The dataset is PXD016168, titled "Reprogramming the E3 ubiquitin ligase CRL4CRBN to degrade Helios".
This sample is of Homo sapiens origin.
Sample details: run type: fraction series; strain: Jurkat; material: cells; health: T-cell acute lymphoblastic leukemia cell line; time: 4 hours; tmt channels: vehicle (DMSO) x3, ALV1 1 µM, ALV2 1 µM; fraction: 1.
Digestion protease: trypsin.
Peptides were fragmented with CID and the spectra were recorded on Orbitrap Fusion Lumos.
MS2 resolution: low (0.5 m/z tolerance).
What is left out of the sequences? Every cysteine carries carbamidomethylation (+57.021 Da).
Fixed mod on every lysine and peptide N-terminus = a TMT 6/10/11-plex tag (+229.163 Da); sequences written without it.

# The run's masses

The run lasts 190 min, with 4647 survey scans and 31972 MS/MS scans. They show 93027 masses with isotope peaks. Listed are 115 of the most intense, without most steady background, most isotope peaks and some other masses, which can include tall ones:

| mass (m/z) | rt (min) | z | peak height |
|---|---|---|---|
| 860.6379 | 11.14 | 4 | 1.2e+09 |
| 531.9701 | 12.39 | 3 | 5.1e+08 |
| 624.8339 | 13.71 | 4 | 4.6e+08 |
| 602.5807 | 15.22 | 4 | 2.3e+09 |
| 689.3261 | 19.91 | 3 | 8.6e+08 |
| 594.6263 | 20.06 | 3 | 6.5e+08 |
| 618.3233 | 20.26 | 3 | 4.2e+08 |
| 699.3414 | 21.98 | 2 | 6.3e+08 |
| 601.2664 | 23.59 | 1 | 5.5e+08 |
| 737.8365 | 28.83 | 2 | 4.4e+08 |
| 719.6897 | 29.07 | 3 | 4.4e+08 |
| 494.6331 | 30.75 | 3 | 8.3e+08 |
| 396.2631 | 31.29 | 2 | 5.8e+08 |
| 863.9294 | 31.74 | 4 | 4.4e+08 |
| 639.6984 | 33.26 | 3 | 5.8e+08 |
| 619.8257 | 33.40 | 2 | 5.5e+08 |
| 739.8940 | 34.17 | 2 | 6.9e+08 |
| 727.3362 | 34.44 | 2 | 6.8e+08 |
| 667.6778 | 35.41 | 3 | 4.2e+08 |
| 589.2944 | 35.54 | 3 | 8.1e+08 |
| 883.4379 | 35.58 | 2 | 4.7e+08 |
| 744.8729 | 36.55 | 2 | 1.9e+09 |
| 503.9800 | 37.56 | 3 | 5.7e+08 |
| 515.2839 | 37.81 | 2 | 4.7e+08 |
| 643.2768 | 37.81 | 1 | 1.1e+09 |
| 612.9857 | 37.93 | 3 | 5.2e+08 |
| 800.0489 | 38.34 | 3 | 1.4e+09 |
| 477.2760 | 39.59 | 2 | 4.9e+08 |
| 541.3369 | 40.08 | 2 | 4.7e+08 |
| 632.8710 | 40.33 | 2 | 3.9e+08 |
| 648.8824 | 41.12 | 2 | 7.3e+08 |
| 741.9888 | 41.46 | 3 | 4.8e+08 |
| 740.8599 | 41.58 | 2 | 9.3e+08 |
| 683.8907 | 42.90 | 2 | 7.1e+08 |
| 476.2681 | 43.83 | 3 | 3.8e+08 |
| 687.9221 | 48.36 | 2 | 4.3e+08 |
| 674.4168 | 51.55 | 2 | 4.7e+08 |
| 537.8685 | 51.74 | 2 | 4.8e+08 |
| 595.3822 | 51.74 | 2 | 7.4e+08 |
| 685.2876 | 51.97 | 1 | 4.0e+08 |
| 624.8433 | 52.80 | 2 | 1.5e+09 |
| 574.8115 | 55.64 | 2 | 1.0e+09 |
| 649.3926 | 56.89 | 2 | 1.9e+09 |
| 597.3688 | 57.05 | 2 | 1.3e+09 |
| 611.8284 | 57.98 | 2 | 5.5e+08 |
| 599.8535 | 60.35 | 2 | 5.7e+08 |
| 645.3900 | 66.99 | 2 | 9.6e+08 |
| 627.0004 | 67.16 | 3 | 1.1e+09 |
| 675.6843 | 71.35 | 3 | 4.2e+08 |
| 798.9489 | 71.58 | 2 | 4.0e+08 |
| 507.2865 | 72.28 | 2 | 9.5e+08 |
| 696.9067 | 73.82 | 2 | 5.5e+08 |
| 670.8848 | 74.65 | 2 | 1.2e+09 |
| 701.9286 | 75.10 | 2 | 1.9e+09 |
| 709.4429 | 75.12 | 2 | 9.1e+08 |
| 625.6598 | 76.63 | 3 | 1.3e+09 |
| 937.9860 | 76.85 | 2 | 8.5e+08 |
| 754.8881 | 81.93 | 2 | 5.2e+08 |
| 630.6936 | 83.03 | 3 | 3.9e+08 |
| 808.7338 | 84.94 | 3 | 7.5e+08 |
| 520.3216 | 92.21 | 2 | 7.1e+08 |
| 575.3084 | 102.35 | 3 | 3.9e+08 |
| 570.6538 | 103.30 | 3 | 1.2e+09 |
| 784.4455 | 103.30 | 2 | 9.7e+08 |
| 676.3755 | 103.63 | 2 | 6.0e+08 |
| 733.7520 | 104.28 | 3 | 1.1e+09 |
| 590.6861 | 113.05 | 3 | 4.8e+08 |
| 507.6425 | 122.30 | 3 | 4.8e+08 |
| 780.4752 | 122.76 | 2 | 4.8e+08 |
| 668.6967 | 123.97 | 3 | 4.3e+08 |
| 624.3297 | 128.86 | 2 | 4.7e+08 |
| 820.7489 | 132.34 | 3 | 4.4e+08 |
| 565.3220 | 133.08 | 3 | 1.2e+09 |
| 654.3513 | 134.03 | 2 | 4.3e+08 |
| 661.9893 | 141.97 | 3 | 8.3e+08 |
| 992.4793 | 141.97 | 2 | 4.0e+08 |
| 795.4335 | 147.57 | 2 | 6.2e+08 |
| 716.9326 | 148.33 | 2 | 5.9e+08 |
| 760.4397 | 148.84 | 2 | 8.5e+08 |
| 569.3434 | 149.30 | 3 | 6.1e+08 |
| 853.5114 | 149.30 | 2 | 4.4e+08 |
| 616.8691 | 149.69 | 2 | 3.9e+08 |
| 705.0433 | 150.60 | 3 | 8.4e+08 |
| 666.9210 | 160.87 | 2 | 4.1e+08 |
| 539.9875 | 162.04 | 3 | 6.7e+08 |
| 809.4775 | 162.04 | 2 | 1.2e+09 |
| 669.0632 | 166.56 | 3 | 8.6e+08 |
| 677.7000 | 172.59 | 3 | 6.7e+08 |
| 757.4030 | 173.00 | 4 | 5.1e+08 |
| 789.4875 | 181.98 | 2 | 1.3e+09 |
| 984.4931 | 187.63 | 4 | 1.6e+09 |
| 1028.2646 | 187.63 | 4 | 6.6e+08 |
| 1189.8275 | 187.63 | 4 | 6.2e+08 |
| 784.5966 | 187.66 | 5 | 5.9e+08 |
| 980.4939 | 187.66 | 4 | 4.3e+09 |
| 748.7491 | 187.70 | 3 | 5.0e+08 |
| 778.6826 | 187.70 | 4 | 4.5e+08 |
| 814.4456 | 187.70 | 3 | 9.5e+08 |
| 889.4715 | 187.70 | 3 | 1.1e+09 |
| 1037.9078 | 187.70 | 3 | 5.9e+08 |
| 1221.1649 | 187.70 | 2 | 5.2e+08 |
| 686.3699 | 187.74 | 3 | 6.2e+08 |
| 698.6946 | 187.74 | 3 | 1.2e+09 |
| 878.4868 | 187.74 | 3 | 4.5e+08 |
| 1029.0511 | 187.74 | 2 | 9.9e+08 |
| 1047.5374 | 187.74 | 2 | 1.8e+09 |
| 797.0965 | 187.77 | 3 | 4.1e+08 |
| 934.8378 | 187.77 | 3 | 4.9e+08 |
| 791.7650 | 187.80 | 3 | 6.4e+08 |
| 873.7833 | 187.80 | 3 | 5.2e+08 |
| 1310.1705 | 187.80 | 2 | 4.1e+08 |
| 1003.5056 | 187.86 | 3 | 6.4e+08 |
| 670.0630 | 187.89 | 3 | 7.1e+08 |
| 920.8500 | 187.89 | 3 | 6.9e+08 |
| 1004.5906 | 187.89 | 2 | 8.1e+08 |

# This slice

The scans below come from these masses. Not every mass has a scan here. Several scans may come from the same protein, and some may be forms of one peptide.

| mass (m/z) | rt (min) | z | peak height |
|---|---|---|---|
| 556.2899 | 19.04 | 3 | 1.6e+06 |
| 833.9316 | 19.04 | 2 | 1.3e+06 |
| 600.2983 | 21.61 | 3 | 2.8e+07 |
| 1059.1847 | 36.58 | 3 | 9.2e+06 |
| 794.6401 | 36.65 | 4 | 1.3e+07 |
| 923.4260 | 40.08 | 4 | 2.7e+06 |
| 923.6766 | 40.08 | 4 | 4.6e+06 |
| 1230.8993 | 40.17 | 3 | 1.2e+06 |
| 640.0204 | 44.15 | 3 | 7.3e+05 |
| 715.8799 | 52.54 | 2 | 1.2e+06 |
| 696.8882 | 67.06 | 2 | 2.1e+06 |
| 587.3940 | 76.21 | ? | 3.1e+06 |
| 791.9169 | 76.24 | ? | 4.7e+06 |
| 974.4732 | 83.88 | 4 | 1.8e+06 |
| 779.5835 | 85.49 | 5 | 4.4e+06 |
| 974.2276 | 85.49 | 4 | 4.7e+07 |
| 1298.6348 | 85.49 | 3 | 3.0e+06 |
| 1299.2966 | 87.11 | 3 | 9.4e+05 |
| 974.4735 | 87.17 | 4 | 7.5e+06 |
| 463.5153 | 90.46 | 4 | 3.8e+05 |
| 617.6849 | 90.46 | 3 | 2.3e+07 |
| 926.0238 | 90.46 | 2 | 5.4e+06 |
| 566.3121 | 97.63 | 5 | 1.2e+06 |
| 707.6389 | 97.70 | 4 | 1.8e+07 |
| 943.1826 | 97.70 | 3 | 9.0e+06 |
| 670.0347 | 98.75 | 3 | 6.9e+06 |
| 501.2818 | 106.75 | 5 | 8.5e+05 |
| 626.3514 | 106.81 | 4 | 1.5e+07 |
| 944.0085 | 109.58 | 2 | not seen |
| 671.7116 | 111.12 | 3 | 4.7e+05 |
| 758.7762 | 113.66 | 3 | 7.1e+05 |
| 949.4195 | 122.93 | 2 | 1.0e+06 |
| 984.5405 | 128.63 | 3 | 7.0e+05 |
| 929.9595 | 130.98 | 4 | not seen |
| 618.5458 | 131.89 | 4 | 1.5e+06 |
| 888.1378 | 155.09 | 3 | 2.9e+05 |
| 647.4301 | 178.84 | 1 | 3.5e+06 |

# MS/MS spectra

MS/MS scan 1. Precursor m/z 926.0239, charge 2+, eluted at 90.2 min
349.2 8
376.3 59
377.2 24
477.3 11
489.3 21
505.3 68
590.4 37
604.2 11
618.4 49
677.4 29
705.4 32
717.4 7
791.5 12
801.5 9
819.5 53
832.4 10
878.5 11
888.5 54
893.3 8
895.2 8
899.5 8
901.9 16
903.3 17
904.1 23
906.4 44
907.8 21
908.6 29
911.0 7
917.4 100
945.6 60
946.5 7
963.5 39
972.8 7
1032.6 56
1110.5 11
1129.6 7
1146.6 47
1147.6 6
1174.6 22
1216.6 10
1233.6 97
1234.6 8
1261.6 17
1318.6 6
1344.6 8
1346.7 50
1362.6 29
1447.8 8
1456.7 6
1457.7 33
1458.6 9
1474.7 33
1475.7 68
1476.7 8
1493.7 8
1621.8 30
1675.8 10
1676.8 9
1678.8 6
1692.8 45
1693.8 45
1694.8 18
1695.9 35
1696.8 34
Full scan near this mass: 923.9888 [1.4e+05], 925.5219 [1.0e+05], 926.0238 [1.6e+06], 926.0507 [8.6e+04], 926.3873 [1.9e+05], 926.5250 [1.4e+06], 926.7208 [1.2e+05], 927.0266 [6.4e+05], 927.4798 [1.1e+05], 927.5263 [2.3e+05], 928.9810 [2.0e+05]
Peaks accounted for: 349.2 a1 | 376.3 y1 | 377.2 b1 | 477.3 a2 | 489.3 y2 | 505.3 b2 | 590.4 y3 or a3 | 618.4 b3 | 677.4 y4 | 705.4 b4 | 791.5 y5 | 801.5 b5-H2O | 819.5 b5 | 878.5 a6 | 888.5 y6 | 906.4 b6 | 917.4 prec-H2O^2+ | 945.6 y7 | 963.5 b7 | 1032.6 y8 | 1129.6 y9-NH3 | 1146.6 y9 | 1147.6 y9 iso1 | 1174.6 b9 | 1216.6 y10-NH3 | 1233.6 y10 | 1234.6 y10 iso1 | 1261.6 b10 | 1344.6 b11-H2O | 1346.7 y11 | 1362.6 b11 | 1447.8 a12 | 1456.7 y12-H2O | 1474.7 y12 | 1475.7 b12 | 1476.7 b12 iso1
Peptide: FQLSNSGPNSTIK
Estimated probability: 99%
From: Extended synaptotagmin-2 (ESYT2, A0FGR8)

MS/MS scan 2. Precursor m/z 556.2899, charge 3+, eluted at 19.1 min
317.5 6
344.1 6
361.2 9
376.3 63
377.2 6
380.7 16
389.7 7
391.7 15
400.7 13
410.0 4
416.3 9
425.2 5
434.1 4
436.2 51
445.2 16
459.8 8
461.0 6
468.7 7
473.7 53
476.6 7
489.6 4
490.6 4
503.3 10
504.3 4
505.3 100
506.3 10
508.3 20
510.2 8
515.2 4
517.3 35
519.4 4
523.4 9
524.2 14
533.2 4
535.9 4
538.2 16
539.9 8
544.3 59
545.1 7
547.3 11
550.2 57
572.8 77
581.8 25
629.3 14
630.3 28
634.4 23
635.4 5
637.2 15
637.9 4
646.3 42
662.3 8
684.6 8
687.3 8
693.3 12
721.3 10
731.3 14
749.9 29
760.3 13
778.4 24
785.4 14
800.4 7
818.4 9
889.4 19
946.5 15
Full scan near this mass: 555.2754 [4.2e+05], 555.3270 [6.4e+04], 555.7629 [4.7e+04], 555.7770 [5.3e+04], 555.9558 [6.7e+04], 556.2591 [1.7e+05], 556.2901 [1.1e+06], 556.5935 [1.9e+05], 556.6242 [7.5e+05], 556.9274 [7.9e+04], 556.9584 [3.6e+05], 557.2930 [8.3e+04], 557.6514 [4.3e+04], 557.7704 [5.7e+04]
Peaks accounted for: 361.2 y4^2+ | 376.3 y1 | 377.2 y1 iso1 | 389.7 y5^2+ | 400.7 b6-H2O^2+ | 425.2 y6^2+ | 436.2 b7-H2O^2+ | 445.2 b7^2+ | 468.7 y7^2+ | 473.7 b8^2+ | 503.3 a3 | 505.3 y2 | 506.3 y2 iso1 | 508.3 b9-H2O^2+ | 517.3 b9^2+ | 519.4 y8^2+ | 550.2 prec-H2O^3+ | 572.8 b10-H2O^2+ | 581.8 b10^2+ | 630.3 b4 | 634.4 y3 | 635.4 y3 iso1 | 637.2 b11-H2O^2+ | 646.3 b11^2+ | 721.3 y4 | 731.3 b5 | 760.3 y5-H2O | 778.4 y5 | 800.4 b6-H2O | 818.4 b6 | 889.4 b7 | 946.5 b8
Peptide: DDAVTSAGSEEK
Estimated probability: 99%
From: Biorientation of chromosomes in cell division protein 1-like 1 (BOD1L1, Q8NFC6)

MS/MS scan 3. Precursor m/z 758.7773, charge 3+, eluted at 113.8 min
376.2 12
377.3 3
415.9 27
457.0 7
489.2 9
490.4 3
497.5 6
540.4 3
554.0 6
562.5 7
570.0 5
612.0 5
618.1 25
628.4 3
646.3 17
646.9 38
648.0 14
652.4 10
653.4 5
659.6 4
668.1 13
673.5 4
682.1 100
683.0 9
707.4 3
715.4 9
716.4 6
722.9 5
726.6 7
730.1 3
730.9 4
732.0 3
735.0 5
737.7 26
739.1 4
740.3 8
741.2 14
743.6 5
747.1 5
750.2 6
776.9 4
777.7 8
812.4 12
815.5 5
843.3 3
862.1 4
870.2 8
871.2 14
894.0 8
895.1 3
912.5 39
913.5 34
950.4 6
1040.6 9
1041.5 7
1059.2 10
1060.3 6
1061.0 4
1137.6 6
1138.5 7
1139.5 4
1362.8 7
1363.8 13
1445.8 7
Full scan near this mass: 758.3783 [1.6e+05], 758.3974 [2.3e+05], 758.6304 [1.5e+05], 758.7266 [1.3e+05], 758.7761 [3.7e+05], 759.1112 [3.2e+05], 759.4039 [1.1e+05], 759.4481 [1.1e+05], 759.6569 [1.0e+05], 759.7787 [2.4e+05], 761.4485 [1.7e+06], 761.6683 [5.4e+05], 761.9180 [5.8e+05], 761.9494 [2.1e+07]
Peaks accounted for: 376.2 y1 | 377.3 y1 iso1 | 415.9 b3^2+ | 489.2 y2 | 490.4 y2 iso1 | 554.0 b5^2+ | 618.1 b6^2+ | 646.3 b7^2+ | 652.4 y3 | 653.4 y3 iso1 | 682.1 b8^2+ | 715.4 b2 | 716.4 b2 iso1 | 722.9 y10^2+ | 812.4 b3-H2O or b10^2+ | 815.5 y4 | 912.5 y5 | 1040.6 y7 | 1041.5 y7 iso1 | 1362.8 b8
Peptide: KQDYLQGAPYYLK
Estimated probability: 99%
From: Ubiquitin carboxyl-terminal hydrolase 40 (USP40, Q9NVE5)

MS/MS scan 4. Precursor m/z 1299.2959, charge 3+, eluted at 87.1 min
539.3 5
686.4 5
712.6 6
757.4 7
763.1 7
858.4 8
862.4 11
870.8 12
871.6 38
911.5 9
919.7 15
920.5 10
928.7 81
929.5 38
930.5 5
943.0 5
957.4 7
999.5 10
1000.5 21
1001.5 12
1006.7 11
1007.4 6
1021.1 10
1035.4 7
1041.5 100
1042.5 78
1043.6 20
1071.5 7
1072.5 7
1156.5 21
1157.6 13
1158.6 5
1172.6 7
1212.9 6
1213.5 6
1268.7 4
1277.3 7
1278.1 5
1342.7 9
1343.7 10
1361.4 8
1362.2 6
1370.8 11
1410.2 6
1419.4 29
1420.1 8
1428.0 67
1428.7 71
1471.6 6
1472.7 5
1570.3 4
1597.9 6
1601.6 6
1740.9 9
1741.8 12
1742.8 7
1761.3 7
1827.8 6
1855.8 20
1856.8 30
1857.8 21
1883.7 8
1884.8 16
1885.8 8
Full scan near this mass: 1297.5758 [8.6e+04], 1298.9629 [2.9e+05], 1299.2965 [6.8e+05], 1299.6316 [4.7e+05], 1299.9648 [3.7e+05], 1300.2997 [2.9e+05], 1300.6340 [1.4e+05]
Peaks accounted for: 539.3 y2 | 686.4 b4 | 757.4 b5 | 858.4 b6 | 870.8 b15^2+ or y21^3+ | 911.5 b7-H2O | 919.7 b16-H2O^2+ or b16-NH3^2+ | 928.7 b16^2+ | 957.4 b17^2+ | 1000.5 b8 | 1001.5 b8 iso1 | 1006.7 b18^2+ | 1041.5 y6 | 1042.5 y6 iso1 | 1071.5 b9 | 1156.5 y7 | 1157.6 y7 iso1 | 1172.6 b10 | 1277.3 b23^2+ | 1342.7 y9 | 1428.0 b26^2+ | 1471.6 y10 | 1472.7 y10 iso1 | 1740.9 b15 | 1855.8 b16 | 1883.7 y14
Peptide: QLSQATAAATNHTTDN(deam)GVGPEEESVDPNQYYK isolated at M+1
Estimated probability: 90%
From: Lysine--tRNA ligase (KARS1, Q15046)

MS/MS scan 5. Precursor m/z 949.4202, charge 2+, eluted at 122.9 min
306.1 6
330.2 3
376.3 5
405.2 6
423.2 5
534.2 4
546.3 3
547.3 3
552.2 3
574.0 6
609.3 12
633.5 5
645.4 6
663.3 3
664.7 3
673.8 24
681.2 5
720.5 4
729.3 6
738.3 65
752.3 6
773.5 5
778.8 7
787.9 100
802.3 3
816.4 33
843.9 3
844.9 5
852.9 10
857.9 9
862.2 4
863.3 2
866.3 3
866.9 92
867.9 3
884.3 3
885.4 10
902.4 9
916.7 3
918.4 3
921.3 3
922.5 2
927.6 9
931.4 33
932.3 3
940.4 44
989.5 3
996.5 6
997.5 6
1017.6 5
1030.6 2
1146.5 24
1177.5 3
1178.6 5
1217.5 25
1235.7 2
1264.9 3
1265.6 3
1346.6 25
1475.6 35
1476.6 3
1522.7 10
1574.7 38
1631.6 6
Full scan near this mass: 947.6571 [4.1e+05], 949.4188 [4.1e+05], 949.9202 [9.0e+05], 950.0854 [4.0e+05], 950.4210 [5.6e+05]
Peaks accounted for: 306.1 y3-H2O | 405.2 y4-H2O | 423.2 y4 | 534.2 y5-H2O | 552.2 y5 | 645.4 b3 | 663.3 y6-H2O | 681.2 y6 | 752.3 y7 | 773.5 b4 | 884.3 b5-H2O | 885.4 b5-NH3 | 902.4 b5 | 940.4 prec-H2O^2+ | 989.5 a6 | 996.5 y9 | 1017.6 b6 | 1146.5 b7 | 1217.5 b8 | 1346.6 b9 | 1475.6 b10 | 1476.6 b10 iso1 | 1574.7 b11 | 1631.6 b12
Peptide: NWDQEDEAEEVGTF
Estimated probability: 99%
From: Nuclear pore complex protein Nup50 (NUP50, Q9UKX7)

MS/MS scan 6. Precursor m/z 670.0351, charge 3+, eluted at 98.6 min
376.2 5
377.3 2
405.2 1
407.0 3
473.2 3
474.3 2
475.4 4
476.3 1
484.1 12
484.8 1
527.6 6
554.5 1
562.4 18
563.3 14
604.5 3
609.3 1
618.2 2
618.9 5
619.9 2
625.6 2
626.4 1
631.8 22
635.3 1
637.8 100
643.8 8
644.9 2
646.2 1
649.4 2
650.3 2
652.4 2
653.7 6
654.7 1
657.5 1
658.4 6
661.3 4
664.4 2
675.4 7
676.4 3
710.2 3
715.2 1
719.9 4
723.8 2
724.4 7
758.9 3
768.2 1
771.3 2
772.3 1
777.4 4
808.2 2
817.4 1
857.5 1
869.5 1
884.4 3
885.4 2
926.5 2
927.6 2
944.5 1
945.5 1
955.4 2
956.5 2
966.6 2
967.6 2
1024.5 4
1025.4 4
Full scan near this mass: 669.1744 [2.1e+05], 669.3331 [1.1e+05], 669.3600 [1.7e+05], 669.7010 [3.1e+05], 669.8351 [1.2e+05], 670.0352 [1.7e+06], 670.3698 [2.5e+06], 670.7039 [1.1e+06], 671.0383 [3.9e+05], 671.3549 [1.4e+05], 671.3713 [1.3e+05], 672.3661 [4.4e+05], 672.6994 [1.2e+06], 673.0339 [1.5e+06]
Peaks accounted for: 475.4 y2 | 476.3 y2 iso1 | 484.1 y7^2+ | 527.6 y8^2+ | 562.4 y3 | 618.2 b11-H3PO4^2+ | 637.8 prec-H3PO4^3+ | 884.4 b6 | 955.4 b7 | 956.5 b7 iso1 | 1024.5 b8-H2O
Peptide: SSS(ph)SLLASPGHISVK
Estimated probability: 50%
Not ruled out: SSSS(ph)LLASPGHISVK (prob. 25%); SS(ph)SSLLASPGHISVK (prob. 10%); S(ph)SSSLLASPGHISVK (prob. 10%)
Too few site-determining ions to place the modification firmly.
From: Extended synaptotagmin-2 (ESYT2, A0FGR8)

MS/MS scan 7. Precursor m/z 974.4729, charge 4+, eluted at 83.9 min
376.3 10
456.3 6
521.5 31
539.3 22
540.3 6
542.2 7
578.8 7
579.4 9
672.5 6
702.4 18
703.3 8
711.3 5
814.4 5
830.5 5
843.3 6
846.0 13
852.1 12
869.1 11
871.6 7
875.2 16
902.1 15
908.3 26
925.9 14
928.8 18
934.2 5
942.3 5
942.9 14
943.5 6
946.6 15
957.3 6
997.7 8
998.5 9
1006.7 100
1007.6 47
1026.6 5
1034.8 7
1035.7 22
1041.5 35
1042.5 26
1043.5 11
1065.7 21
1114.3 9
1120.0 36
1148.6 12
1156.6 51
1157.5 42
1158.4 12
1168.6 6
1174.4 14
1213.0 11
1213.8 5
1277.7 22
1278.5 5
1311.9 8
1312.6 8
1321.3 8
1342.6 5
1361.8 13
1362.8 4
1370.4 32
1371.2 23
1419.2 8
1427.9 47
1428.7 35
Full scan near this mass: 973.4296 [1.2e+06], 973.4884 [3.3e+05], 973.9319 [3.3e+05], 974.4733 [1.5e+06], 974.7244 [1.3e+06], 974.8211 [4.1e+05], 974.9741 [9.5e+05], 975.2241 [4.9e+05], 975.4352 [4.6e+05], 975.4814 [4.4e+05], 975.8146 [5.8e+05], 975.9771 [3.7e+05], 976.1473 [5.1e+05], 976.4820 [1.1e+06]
Peaks accounted for: 376.3 y1 | 521.5 y6^2+ or y2-H2O | 539.3 y2 | 578.8 y7^2+ | 702.4 y3 | 703.3 y3 iso1 | 830.5 y4 | 928.8 b16^2+ | 957.3 b17^2+ | 1006.7 b18^2+ | 1041.5 y6 | 1042.5 y6 iso1 | 1156.6 y7 | 1157.5 y7 iso1 | 1213.0 b22^2+ | 1342.6 y9 | 1370.4 b25^2+ | 1427.9 b26^2+
Peptide: QLSQATAAATNHTTDN(deam)GVGPEEESVDPNQYYK
Estimated probability: 40%
Not ruled out: QLSQATAAATN(deam)HTTDNGVGPEEESVDPNQYYK (prob. 25%); Q(deam)LSQATAAATNHTTDNGVGPEEESVDPNQYYK (prob. 15%); QLSQ(deam)ATAAATNHTTDNGVGPEEESVDPNQYYK (prob. 5%)
Too few site-determining ions to place the modification firmly.
From: Lysine--tRNA ligase (KARS1, Q15046)

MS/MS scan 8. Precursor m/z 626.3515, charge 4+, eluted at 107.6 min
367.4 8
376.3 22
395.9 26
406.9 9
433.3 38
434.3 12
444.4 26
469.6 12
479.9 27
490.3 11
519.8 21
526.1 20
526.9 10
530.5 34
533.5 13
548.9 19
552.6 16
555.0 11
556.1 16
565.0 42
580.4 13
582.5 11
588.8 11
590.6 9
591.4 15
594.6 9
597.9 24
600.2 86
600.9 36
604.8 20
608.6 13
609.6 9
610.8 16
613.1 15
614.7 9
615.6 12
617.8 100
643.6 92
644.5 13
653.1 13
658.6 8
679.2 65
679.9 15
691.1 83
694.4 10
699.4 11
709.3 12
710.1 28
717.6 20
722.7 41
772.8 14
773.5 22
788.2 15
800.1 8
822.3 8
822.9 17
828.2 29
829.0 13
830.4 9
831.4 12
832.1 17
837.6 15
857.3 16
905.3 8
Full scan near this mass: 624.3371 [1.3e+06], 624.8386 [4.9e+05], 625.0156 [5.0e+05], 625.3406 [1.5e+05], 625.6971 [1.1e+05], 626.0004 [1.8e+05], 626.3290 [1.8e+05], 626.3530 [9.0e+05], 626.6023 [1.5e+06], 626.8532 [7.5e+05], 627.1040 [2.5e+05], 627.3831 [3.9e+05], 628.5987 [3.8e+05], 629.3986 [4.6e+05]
Peaks accounted for: 376.3 y1 | 530.5 b9^2+ | 565.0 b10-H2O^2+ | 600.2 y6^2+ or b11-H2O^2+ | 653.1 b12^2+ | 679.2 y8^2+ | 699.4 b5-H2O | 722.7 y9^2+ | 830.4 b6
Peptide: TDPSSLGATSASFNFGKK
Estimated probability: 99%
From: Nuclear pore complex protein Nup50 (NUP50, Q9UKX7)

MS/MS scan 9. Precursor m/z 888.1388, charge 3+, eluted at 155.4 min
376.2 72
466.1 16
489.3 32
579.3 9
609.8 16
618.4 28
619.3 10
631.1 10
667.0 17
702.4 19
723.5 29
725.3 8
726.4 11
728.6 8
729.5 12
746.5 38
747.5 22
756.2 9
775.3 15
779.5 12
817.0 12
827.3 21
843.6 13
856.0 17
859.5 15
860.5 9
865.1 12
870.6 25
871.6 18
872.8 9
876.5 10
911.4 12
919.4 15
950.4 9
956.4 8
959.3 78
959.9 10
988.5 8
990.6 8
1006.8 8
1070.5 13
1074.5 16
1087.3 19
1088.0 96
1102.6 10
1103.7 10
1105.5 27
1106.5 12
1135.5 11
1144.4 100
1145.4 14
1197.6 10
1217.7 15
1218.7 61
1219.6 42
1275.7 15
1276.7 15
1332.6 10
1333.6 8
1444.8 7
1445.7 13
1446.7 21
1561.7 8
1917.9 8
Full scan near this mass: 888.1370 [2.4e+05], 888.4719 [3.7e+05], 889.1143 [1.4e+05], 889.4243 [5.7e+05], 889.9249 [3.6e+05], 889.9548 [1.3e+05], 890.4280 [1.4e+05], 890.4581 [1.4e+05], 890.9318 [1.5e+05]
Peaks accounted for: 376.2 y1 | 489.3 y2 | 609.8 b9^2+ or y8^2+ | 618.4 y3 | 619.3 y3 iso1 | 667.0 b11^2+ | 728.6 y4-H2O | 729.5 y4-NH3 | 746.5 y4 | 747.5 y4 iso1 | 779.5 y12^2+ | 859.5 y5 | 860.5 y5 iso1 | 919.4 b6 | 959.3 b16^2+ | 988.5 y6 | 990.6 b7 | 1088.0 b18^2+ | 1102.6 y7 | 1105.5 b8 | 1106.5 b8 iso1 | 1144.4 b19^2+ | 1217.7 y8 | 1218.7 b9 | 1219.6 b9 iso1 | 1275.7 b10 | 1276.7 b10 iso1 | 1332.6 b11 | 1333.6 b11 iso1 | 1444.8 y11 | 1445.7 b12
Peptide: APQETYADIGGLDNQ(deam)IQEIK
Estimated probability: 55%
Not ruled out: APQETYADIGGLDN(deam)QIQEIK (prob. 40%)
Too few site-determining ions to place the modification firmly.
From: 26S proteasome regulatory subunit 4 (PSMC1, P62191)

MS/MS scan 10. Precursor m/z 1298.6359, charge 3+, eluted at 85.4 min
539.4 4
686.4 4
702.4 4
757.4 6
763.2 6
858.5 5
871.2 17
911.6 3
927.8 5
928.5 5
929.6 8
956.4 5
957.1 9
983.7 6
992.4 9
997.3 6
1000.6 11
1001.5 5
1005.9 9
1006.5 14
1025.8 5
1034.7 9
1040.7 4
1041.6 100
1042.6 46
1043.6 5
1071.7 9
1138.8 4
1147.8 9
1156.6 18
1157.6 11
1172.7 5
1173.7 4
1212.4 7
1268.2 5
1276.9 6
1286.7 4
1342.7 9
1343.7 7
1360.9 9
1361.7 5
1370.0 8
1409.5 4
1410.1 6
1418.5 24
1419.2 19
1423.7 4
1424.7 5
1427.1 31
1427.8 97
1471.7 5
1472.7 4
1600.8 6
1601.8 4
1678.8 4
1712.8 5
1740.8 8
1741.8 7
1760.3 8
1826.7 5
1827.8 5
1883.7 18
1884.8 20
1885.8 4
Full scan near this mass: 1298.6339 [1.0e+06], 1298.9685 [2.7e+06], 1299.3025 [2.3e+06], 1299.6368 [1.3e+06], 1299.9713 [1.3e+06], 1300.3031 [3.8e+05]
Peaks accounted for: 539.4 y2 | 686.4 b4 | 702.4 y3 | 757.4 b5 | 858.5 b6 | 871.2 b15^2+ | 911.6 b7-H2O | 929.6 b7 | 956.4 b17^2+ | 992.4 y15^2+ | 1000.6 b8 | 1001.5 b8 iso1 | 1005.9 b18^2+ | 1034.7 b19^2+ | 1041.6 y6 | 1042.6 y6 iso1 | 1071.7 b9 | 1147.8 b21^2+ | 1156.6 y7 | 1157.6 y7 iso1 | 1172.7 b10 | 1173.7 b10 iso1 | 1212.4 b22^2+ | 1276.9 b23^2+ | 1286.7 b11 | 1342.7 y9 | 1343.7 y9 iso1 | 1360.9 b25-H2O^2+ | 1418.5 b26-H2O^2+ or b26-NH3^2+ | 1423.7 b12 | 1427.1 b26^2+ | 1471.7 y10 | 1472.7 y10 iso1 | 1600.8 y11 | 1601.8 y11 iso1 | 1740.8 b15 | 1741.8 b15 iso1 | 1883.7 y14 | 1884.8 y14 iso1
Peptide: QLSQATAAATNHTTDNGVGPEEESVDPNQYYK
Estimated probability: 99%
From: Lysine--tRNA ligase (KARS1, Q15046)

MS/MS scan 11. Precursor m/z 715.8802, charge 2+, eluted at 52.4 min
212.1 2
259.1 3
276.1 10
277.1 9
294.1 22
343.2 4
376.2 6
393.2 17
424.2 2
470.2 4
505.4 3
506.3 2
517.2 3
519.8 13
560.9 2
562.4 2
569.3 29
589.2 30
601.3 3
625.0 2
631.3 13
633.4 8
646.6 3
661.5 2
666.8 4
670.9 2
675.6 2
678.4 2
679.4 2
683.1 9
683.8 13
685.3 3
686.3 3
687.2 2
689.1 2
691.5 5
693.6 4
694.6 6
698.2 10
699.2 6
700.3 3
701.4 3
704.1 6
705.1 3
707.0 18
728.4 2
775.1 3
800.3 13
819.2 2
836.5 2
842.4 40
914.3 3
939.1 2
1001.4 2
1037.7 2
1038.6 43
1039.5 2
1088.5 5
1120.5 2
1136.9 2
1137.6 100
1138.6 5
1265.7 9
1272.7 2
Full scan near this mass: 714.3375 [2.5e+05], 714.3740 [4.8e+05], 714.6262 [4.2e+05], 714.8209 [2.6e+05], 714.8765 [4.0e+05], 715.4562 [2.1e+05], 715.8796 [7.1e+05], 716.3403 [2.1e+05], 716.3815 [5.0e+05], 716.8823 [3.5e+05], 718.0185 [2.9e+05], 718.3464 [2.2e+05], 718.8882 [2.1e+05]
Peaks accounted for: 276.1 y2-H2O | 294.1 y2 | 343.2 b1 | 376.2 y3-NH3 | 393.2 y3 | 517.2 b3 | 589.2 y5 | 631.3 b4 | 685.3 y6-H2O | 707.0 prec-H2O^2+ | 728.4 b5 | 800.3 y7 | 842.4 b6 | 914.3 y8 | 1038.6 b8 | 1039.5 b8 iso1 | 1088.5 y10 | 1120.5 b9-NH3 | 1137.6 b9 | 1138.6 b9 iso1 | 1265.7 b10
Peptide: ISSNPNPVVQM(ox)
Estimated probability: 99%
From: Extended synaptotagmin-2 (ESYT2, A0FGR8)

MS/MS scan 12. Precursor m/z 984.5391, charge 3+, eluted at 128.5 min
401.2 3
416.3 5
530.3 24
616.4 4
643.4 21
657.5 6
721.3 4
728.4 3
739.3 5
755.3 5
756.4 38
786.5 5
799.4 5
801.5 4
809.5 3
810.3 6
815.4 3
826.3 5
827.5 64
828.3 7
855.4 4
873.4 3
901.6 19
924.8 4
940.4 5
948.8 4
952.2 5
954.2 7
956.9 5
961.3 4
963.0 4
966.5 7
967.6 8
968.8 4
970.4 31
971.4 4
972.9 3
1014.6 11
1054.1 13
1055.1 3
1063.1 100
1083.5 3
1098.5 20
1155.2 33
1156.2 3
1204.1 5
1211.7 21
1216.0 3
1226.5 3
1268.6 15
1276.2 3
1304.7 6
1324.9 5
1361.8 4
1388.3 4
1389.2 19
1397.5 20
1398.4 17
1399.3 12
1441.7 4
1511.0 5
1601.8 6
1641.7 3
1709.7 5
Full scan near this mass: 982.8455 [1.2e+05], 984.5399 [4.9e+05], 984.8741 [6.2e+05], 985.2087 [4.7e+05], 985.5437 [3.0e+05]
Peaks accounted for: 401.2 b2 | 416.3 y3 | 530.3 b3 | 616.4 y5 | 643.4 b4 | 721.3 y12^2+ | 728.4 a5 | 739.3 b5-NH3 | 756.4 b5 | 786.5 y7 | 801.5 y13^2+ | 809.5 b6-H2O | 827.5 b6 | 828.3 b6 iso1 | 855.4 y8-H2O | 873.4 y8 | 901.6 y15^2+ | 970.4 y9 | 971.4 y9 iso1 | 1014.6 y17^2+ | 1054.1 y18-H2O^2+ | 1063.1 y18^2+ | 1083.5 b17^2+ | 1098.5 y19^2+ | 1155.2 y20^2+ | 1204.1 b20^2+ | 1211.7 y21^2+ | 1268.6 b21^2+ | 1276.2 y22^2+ | 1304.7 y23^2+ | 1389.2 b23^2+ | 1441.7 y12 | 1601.8 y13
Peptide: NGEILAPPESLCGGKPSGIAELQR
Estimated probability: 99%
From: Biorientation of chromosomes in cell division protein 1-like 1 (BOD1L1, Q8NFC6)

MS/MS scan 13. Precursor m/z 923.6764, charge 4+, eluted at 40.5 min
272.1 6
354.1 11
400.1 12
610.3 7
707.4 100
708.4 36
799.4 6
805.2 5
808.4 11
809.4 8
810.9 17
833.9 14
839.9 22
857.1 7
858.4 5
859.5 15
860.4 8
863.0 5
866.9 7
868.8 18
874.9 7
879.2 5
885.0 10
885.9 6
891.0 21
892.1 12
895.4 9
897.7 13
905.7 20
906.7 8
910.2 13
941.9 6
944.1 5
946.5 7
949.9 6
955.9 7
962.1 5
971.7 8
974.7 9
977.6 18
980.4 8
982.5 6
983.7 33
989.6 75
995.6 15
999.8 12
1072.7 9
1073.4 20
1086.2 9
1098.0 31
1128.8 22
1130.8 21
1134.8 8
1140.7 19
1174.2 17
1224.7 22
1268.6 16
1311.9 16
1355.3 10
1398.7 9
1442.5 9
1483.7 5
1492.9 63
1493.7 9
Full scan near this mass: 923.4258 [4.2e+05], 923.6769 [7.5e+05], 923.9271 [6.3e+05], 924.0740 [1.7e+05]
Peaks accounted for: 272.1 y2 | 400.1 y3 | 610.3 y5 | 707.4 y6 | 708.4 y6 iso1 | 799.4 b14^2+ | 808.4 y7 | 895.4 y8 | 941.9 b16^2+ | 982.5 y9 | 999.8 b17^2+ | 1130.8 b19^2+ | 1174.2 b20^2+ | 1224.7 b21^2+ | 1311.9 b23^2+ | 1355.3 b24^2+ | 1398.7 b25^2+ | 1442.5 b26^2+ | 1483.7 b27-H2O^2+ | 1492.9 b27^2+
Peptide: LNSSSSSSSNSSNEREDFDSTSSSSSTPPLQPR isolated at M+1
Estimated probability: 95%
From: Cullin-4B (CUL4B, Q13620)

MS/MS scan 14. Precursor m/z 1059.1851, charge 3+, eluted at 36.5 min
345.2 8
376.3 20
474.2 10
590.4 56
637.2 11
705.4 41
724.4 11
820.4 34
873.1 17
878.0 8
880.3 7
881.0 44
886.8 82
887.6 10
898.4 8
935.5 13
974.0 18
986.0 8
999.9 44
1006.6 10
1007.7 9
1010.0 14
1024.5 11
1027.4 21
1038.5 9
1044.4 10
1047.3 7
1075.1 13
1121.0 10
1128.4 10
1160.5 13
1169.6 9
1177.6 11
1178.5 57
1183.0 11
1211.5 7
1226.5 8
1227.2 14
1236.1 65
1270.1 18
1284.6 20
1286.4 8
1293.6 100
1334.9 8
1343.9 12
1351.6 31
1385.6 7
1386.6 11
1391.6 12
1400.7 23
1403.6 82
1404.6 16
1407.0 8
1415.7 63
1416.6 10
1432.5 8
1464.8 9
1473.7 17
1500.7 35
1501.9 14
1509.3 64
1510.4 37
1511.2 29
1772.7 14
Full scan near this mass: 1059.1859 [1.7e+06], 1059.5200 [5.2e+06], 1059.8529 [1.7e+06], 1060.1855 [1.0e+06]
Peaks accounted for: 345.2 b1 | 376.3 y1 | 474.2 b2 | 590.4 y3 | 637.2 b3 | 705.4 y4 | 724.4 b4 | 820.4 y5 | 878.0 b12-H2O^2+ | 880.3 b6-H2O | 881.0 y11^2+ | 886.8 b12^2+ | 898.4 b6 | 935.5 y6 | 974.0 y13^2+ | 999.9 b14^2+ | 1024.5 y14^2+ | 1027.4 b7 | 1075.1 y15^2+ | 1121.0 b16^2+ | 1128.4 b8 | 1160.5 y8-NH3 | 1169.6 b17-H2O^2+ | 1177.6 y8 | 1178.5 b17^2+ | 1183.0 y17^2+ | 1211.5 b9-H2O | 1226.5 y18^2+ | 1236.1 b18^2+ | 1270.1 y19^2+ | 1284.6 b19-H2O^2+ | 1286.4 b10 | 1293.6 b19^2+ | 1343.9 b20^2+ | 1351.6 y20^2+ | 1385.6 y10-H2O | 1386.6 y10-NH3 | 1391.6 b21-H2O^2+ | 1400.7 b21^2+ | 1403.6 y10 | 1404.6 y10 iso1 | 1407.0 y21-H2O^2+ | 1415.7 b11 | 1416.6 b11 iso1 | 1772.7 b12
Peptide: DEYSSSETTGEKPEQNDDDTIK
Estimated probability: 99%
From: Biorientation of chromosomes in cell division protein 1-like 1 (BOD1L1, Q8NFC6)

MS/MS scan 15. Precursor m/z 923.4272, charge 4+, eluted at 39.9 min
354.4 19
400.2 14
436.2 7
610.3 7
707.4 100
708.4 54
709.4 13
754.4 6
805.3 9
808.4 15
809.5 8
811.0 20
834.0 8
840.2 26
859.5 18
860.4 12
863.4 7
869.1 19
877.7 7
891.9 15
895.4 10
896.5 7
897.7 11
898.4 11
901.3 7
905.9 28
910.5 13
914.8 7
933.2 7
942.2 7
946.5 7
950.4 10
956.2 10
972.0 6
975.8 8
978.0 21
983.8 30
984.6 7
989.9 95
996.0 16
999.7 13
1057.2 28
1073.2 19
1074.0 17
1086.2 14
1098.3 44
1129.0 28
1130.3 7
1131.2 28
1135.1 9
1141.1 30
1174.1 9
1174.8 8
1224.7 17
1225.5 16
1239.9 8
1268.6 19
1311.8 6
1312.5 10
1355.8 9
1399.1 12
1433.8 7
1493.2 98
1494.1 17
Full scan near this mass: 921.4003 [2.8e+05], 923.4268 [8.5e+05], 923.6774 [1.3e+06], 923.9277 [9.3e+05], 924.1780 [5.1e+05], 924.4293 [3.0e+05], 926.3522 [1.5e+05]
Peaks accounted for: 354.4 y6^2+ | 400.2 y3 | 610.3 y5 | 707.4 y6 | 708.4 y6 iso1 | 805.3 b6 | 808.4 y7 | 809.5 y7 iso1 | 895.4 y8 | 896.5 y8 iso1 | 942.2 b16^2+ | 999.7 b17^2+ | 1073.2 b18^2+ | 1130.3 b19^2+ | 1174.1 b20^2+ | 1224.7 b21^2+ | 1311.8 b23^2+
Peptide: LNSSSSSSSNSSNEREDFDSTSSSSSTPPLQPR
Estimated probability: 90%
From: Cullin-4B (CUL4B, Q13620)

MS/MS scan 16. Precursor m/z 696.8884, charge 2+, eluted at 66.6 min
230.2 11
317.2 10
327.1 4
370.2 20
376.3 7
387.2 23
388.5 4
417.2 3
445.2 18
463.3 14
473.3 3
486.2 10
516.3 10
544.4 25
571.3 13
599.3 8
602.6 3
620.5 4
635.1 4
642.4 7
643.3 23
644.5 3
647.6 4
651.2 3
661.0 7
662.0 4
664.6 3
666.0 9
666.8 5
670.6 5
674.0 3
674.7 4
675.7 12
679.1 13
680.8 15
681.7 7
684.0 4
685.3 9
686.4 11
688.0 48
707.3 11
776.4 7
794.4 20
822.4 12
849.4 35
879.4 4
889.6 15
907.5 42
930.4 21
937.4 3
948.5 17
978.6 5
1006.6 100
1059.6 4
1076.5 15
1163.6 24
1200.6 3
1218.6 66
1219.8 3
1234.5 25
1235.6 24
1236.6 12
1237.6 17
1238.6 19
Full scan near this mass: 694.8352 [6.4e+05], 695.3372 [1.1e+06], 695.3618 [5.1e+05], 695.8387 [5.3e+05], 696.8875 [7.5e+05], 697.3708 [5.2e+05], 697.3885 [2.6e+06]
Peaks accounted for: 317.2 b1 | 370.2 y3-NH3 | 387.2 y3 | 417.2 a2 | 445.2 b2 | 486.2 y4 | 516.3 a3 | 544.4 b3 | 599.3 y5 | 686.4 y6 | 688.0 prec-H2O^2+ | 707.3 b4 | 776.4 b5-H2O | 794.4 b5 | 849.4 y7 | 879.4 a6 | 889.6 b6-H2O | 907.5 b6 | 930.4 y8-H2O | 948.5 y8 | 978.6 a7 | 1006.6 b7 | 1059.6 y9-NH3 | 1076.5 y9 | 1200.6 b9-H2O | 1218.6 b9 | 1219.8 b9 iso1
Peptide: SQVYSLVPDR
Estimated probability: 99%
From: Winged helix repair factor 1 (WHR1, P49842)

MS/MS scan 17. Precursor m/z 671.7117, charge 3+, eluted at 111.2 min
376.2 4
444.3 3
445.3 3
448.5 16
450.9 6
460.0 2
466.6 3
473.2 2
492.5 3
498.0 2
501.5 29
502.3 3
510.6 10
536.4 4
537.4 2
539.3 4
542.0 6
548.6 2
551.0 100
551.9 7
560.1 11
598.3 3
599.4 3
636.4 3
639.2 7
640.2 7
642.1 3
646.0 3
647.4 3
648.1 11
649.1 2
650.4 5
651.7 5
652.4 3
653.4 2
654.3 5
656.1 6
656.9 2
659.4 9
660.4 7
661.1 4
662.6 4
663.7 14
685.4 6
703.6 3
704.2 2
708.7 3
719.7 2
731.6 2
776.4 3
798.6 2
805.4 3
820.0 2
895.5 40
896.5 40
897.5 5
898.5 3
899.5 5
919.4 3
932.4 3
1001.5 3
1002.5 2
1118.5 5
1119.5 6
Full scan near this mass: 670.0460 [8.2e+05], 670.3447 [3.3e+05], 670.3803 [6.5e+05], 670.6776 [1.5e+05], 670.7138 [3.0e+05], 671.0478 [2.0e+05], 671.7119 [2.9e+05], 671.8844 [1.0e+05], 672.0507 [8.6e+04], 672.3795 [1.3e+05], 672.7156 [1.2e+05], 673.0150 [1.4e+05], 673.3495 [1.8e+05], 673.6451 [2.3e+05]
Peaks accounted for: 448.5 y8^2+ | 501.5 y4 or b8-H2O^2+ | 510.6 b8^2+ | 551.0 b9-H2O^2+ | 560.1 b9^2+ | 598.3 y5 | 647.4 b4 | 648.1 y12^2+ | 685.4 y6 | 798.6 y7 | 805.4 b6 | 895.5 y8 | 1118.5 b9
Peptide: SDSQASLTVPLSPQVVR
Estimated probability: 99%
From: Guanine nucleotide exchange protein SMCR8 (SMCR8, Q8TEV9)

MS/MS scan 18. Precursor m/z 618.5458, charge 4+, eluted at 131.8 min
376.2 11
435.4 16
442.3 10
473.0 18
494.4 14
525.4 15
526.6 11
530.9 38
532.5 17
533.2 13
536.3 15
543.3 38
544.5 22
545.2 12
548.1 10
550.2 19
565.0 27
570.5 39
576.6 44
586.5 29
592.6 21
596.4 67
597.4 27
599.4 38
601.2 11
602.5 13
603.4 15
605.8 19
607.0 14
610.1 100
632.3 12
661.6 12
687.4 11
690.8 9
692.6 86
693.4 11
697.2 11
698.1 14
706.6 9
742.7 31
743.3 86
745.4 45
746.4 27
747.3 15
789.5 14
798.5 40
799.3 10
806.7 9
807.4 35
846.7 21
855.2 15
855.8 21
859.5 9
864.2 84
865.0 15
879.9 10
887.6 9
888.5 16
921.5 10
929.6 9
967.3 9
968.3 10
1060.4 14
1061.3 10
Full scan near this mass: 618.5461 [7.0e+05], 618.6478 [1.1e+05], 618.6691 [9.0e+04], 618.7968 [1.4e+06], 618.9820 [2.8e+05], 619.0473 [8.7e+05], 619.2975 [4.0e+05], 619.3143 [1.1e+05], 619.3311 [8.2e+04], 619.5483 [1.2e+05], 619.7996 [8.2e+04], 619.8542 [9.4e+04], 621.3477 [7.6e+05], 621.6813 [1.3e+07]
Peaks accounted for: 442.3 b2 | 525.4 b3-H2O | 530.9 y8^2+ | 543.3 b3 | 550.2 y4 | 576.6 y13^3+ | 596.4 b4-H2O | 597.4 b4-H2O iso1 | 599.4 y9^2+ | 692.6 y10^2+ | 697.2 y5 | 706.6 b10^2+ | 742.7 y11^2+ | 745.4 b5 | 746.4 b5 iso1 | 859.5 b6 | 864.2 y13^2+ | 929.6 y14^2+ | 1060.4 y8 | 1061.3 y8 iso1
Peptide: VLTAMNQTWHPEHFFCSH
Estimated probability: 99%
From: Leupaxin (LPXN, O60711)

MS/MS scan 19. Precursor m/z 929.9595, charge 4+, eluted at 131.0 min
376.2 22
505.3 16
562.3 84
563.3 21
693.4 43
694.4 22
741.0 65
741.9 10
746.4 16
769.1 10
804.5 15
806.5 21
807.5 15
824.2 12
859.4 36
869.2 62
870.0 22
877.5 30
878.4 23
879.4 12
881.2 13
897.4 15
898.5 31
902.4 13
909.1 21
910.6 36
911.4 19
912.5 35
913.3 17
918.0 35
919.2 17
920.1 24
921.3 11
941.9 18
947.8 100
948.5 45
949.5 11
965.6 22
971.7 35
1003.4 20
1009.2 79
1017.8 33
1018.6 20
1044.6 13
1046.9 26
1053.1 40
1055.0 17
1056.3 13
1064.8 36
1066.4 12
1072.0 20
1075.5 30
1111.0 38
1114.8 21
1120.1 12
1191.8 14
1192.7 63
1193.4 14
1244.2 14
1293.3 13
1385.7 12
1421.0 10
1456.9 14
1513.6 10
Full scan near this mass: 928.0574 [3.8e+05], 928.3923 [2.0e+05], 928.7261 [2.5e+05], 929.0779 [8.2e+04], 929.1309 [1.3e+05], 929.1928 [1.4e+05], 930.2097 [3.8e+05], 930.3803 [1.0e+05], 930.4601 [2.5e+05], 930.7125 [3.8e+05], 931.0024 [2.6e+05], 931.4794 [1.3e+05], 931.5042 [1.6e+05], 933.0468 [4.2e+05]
Peaks accounted for: 376.2 y1 | 505.3 y2 | 562.3 y3 | 563.3 y3 iso1 | 693.4 y4 | 694.4 y4 iso1 | 769.1 b13^2+ | 804.5 b14^2+ | 806.5 y5 | 869.2 b15^2+ | 877.5 y6 | 902.4 y24^3+ | 910.6 b16-H2O^2+ | 948.5 y7 | 949.5 y7 iso1 | 1017.8 b18^2+ | 1111.0 b20^2+ | 1421.0 b26^2+
Peptide: EEGNPVASLGHSEAETPVDAYSNGQAALMGEK
Estimated probability: 99%
From: Sodium/myo-inositol cotransporter (SLC5A3, P53794)

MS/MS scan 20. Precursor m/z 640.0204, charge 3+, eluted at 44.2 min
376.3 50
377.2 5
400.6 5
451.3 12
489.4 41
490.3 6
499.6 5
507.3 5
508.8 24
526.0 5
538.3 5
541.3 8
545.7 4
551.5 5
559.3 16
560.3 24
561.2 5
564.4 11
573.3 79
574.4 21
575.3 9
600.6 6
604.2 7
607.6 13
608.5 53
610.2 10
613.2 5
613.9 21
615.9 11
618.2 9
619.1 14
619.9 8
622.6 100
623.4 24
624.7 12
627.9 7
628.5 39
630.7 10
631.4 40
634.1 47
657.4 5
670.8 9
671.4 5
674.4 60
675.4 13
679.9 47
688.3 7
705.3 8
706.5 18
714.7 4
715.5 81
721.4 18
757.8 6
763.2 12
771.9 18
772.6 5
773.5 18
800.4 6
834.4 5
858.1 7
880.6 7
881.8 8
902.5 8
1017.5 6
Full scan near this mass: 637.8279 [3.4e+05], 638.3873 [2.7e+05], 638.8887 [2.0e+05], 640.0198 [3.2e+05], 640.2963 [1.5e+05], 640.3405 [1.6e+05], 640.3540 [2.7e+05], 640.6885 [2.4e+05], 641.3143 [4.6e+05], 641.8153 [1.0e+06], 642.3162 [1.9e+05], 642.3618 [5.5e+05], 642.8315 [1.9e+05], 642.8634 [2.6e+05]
Peaks accounted for: 376.3 y1 | 377.2 y1 iso1 | 451.3 b6^2+ | 489.4 y2 | 490.3 y2 iso1 | 508.8 b7^2+ | 560.3 y3 | 561.2 y3 iso1 | 564.4 b8-H2O^2+ | 573.3 b8^2+ | 613.9 b9-H2O^2+ | 622.6 b9^2+ | 628.5 y9^2+ | 634.1 prec-H2O^3+ | 670.8 b10-H2O^2+ | 674.4 y4 | 675.4 y4 iso1 | 679.9 b10^2+ | 706.5 b11-H2O^2+ | 715.5 b11^2+ | 771.9 b12^2+ | 773.5 y5 | 800.4 b5 | 902.5 y6 | 1017.5 y7
Peptide: TFQGHTN(deam)EVNAIK
Estimated probability: 70%
Not ruled out: TFQ(deam)GHTNEVNAIK (prob. 15%)
Too few site-determining ions to place the modification firmly.
From: F-box-like/WD repeat-containing protein TBL1XR1 (TBL1XR1, Q9BZK7) (or a close relative)

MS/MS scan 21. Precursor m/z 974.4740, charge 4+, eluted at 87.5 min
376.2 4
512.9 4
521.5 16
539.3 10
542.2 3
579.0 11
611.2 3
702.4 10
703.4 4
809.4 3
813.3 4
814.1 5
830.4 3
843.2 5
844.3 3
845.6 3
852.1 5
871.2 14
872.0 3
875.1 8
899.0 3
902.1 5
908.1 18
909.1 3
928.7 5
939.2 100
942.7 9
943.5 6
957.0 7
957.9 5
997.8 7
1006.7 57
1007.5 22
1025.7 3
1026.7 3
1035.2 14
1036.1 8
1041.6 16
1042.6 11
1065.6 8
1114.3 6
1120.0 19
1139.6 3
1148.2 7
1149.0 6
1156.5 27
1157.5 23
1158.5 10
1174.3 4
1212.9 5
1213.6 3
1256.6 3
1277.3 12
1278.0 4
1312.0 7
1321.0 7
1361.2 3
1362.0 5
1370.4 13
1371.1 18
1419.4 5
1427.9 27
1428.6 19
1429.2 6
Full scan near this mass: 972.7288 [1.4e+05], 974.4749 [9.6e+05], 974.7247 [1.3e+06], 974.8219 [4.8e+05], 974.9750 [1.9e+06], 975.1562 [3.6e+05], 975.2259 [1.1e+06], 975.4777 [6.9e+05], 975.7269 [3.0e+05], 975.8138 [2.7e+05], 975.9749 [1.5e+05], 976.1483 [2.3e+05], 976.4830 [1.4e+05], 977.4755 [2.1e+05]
Peaks accounted for: 376.2 y1 | 521.5 y6^2+ or y2-H2O | 539.3 y2 | 579.0 y7^2+ | 702.4 y3 | 703.4 y3 iso1 | 830.4 y4 | 871.2 b15^2+ | 928.7 b16^2+ | 942.7 y14^2+ | 957.0 b17^2+ | 1006.7 b18^2+ | 1035.2 b19^2+ | 1041.6 y6 | 1042.6 y6 iso1 | 1148.2 b21^2+ | 1156.5 y7 | 1157.5 y7 iso1 | 1212.9 b22^2+ | 1277.3 b23^2+ | 1370.4 b25^2+ | 1427.9 b26^2+
Peptide: QLSQATAAATNHTTDN(deam)GVGPEEESVDPNQYYK
Estimated probability: 50%
Not ruled out: QLSQATAAATN(deam)HTTDNGVGPEEESVDPNQYYK (prob. 25%); Q(deam)LSQATAAATNHTTDNGVGPEEESVDPNQYYK (prob. 20%)
Too few site-determining ions to place the modification firmly.
From: Lysine--tRNA ligase (KARS1, Q15046)

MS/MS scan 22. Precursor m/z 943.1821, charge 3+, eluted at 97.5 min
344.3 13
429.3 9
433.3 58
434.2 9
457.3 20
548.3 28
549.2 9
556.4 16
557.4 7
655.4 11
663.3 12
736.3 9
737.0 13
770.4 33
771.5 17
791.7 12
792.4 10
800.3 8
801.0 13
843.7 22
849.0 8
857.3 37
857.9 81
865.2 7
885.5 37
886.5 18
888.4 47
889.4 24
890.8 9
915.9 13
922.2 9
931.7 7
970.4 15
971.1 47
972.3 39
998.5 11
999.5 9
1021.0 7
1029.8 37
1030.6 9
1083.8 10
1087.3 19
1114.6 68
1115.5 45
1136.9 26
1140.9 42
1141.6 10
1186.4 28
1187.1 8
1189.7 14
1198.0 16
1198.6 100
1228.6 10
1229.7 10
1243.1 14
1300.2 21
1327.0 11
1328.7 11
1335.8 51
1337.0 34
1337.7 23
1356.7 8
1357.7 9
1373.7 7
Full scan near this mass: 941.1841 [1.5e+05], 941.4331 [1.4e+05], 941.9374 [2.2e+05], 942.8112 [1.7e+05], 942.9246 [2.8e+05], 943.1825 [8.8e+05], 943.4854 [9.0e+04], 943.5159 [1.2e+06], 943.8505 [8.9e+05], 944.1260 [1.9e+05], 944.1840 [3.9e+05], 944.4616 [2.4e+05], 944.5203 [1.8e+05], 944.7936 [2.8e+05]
Peaks accounted for: 344.3 b1 | 429.3 a2 | 433.3 y2 | 434.2 y2 iso1 | 457.3 b2 | 548.3 y3 | 549.2 y3 iso1 | 556.4 b3 | 557.4 b3 iso1 | 655.4 b4 | 663.3 y4 | 736.3 y9^2+ | 770.4 b5 | 771.5 b5 iso1 | 800.3 y10^2+ | 849.0 b11-NH3^2+ or b11-H2O^2+ | 857.9 b11^2+ | 865.2 y11^2+ | 885.5 b6 | 886.5 b6 iso1 | 888.4 y6 | 889.4 y6 iso1 | 915.9 y12^2+ | 970.4 b13^2+ | 972.3 y13^2+ | 998.5 b7 | 1029.8 y14^2+ | 1087.3 y15^2+ | 1114.6 y8 | 1115.5 y8 iso1 | 1136.9 y16^2+ | 1140.9 b16^2+ | 1186.4 y17^2+ | 1198.0 b17^2+ | 1228.6 b9 | 1243.1 y18^2+ | 1356.7 b10
Peptide: NIVVDDITEQKPEPQDDGK
Estimated probability: 99%
From: Ribosomal biogenesis protein LAS1L (LAS1L, Q9Y4W2)

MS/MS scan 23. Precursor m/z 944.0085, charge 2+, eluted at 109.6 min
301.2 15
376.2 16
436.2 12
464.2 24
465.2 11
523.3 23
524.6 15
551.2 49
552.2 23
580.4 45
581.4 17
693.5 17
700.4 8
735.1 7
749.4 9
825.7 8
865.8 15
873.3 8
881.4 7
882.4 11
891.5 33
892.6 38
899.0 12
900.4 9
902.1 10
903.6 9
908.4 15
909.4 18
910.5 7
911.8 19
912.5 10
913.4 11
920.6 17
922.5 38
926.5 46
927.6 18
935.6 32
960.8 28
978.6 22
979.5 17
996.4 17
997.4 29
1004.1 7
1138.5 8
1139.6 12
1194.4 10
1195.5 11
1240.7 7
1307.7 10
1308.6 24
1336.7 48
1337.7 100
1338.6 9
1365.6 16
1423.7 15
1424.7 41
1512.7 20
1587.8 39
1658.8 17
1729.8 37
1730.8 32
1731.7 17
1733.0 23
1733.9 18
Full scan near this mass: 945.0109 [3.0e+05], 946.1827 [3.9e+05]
Peaks accounted for: 301.2 b1 | 376.2 y1 | 436.2 a2 | 464.2 b2 | 523.3 y2 or a3 | 551.2 b3 | 552.2 b3 iso1 | 580.4 y3 | 581.4 y3 iso1 | 693.5 y4 | 749.4 b5 | 881.4 a6 | 891.5 y6 | 909.4 b6 | 910.5 b6 iso1 | 978.6 y7 | 979.5 y7 iso1 | 996.4 b7 | 1138.5 y8 | 1194.4 b9 | 1307.7 b10 | 1336.7 y10 | 1423.7 y11
Peptide: AYSPTCSPTLGFK
Estimated probability: 99%
From: Transcription factor Gibbin (AHDC1, Q5TGY3)

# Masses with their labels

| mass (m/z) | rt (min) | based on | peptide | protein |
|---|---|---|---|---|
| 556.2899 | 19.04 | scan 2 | DDAVTSAGSEEK | BOD1L1 |
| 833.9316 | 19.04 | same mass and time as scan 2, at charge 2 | DDAVTSAGSEEK | BOD1L1 |
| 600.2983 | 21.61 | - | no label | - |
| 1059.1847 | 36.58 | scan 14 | DEYSSSETTGEKPEQNDDDTIK | BOD1L1 |
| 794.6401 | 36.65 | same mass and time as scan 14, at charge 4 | DEYSSSETTGEKPEQNDDDTIK | BOD1L1 |
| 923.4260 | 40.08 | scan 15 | LNSSSSSSSNSSNEREDFDSTSSSSSTPPLQPR | CUL4B |
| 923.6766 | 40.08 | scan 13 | LNSSSSSSSNSSNEREDFDSTSSSSSTPPLQPR isolated at M+1 | CUL4B |
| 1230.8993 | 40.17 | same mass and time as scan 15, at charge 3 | LNSSSSSSSNSSNEREDFDSTSSSSSTPPLQPR | CUL4B |
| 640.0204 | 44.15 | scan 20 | TFQGHTN(deam)EVNAIK (site uncertain) | TBL1XR1 (or a close relative) |
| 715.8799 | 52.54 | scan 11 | ISSNPNPVVQM(ox) | ESYT2 |
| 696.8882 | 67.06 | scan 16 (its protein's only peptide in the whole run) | SQVYSLVPDR | WHR1 (rests on one peptide) |
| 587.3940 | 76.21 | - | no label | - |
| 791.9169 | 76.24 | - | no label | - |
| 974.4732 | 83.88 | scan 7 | QLSQATAAATNHTTDN(deam)GVGPEEESVDPNQYYK (site uncertain) | KARS1 |
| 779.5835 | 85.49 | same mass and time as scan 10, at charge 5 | QLSQATAAATNHTTDNGVGPEEESVDPNQYYK | KARS1 |
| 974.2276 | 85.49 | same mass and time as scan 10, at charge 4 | QLSQATAAATNHTTDNGVGPEEESVDPNQYYK | KARS1 |
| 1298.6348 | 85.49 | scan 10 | QLSQATAAATNHTTDNGVGPEEESVDPNQYYK | KARS1 |
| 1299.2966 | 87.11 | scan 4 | QLSQATAAATNHTTDN(deam)GVGPEEESVDPNQYYK isolated at M+1 | KARS1 |
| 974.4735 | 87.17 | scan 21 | QLSQATAAATNHTTDN(deam)GVGPEEESVDPNQYYK (site uncertain) | KARS1 |
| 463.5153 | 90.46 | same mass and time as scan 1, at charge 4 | FQLSNSGPNSTIK | ESYT2 |
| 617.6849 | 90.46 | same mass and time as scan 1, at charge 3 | FQLSNSGPNSTIK | ESYT2 |
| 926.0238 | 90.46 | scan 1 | FQLSNSGPNSTIK | ESYT2 |
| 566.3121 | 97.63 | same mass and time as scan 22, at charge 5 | NIVVDDITEQKPEPQDDGK | LAS1L |
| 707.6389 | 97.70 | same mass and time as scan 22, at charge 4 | NIVVDDITEQKPEPQDDGK | LAS1L |
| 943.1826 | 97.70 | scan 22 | NIVVDDITEQKPEPQDDGK | LAS1L |
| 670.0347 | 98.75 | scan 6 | SSS(ph)SLLASPGHISVK (site uncertain) | ESYT2 |
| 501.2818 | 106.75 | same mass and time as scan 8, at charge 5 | TDPSSLGATSASFNFGKK | NUP50 |
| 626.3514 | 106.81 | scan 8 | TDPSSLGATSASFNFGKK | NUP50 |
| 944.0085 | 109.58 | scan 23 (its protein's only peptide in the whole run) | AYSPTCSPTLGFK | AHDC1 (rests on one peptide) |
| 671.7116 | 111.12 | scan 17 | SDSQASLTVPLSPQVVR | SMCR8 |
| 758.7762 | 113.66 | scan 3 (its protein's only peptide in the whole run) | KQDYLQGAPYYLK | USP40 (rests on one peptide) |
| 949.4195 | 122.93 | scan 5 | NWDQEDEAEEVGTF | NUP50 |
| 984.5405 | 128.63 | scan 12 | NGEILAPPESLCGGKPSGIAELQR | BOD1L1 |
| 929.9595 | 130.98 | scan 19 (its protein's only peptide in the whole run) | EEGNPVASLGHSEAETPVDAYSNGQAALMGEK | SLC5A3 (rests on one peptide) |
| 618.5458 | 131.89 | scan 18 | VLTAMNQTWHPEHFFCSH | LPXN |
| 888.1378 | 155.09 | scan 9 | APQETYADIGGLDNQ(deam)IQEIK (site uncertain) | PSMC1 |
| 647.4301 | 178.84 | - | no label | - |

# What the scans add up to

- Scans 1, 6 and 11: 3 peptides of Extended synaptotagmin-2 (ESYT2, A0FGR8). These scans cover residues 554-564, 635-647 and 736-750 of its 921 residues.
- Scans 2, 12 and 14: 3 peptides of Biorientation of chromosomes in cell division protein 1-like 1 (BOD1L1, Q8NFC6). These scans cover residues 1651-1662, 2683-2706 and 2840-2861 of its 3051 residues.
- Scans 5 and 8: 2 peptides of Nuclear pore complex protein Nup50 (NUP50, Q9UKX7). These scans cover residues 14-27 and 259-276 of its 468 residues.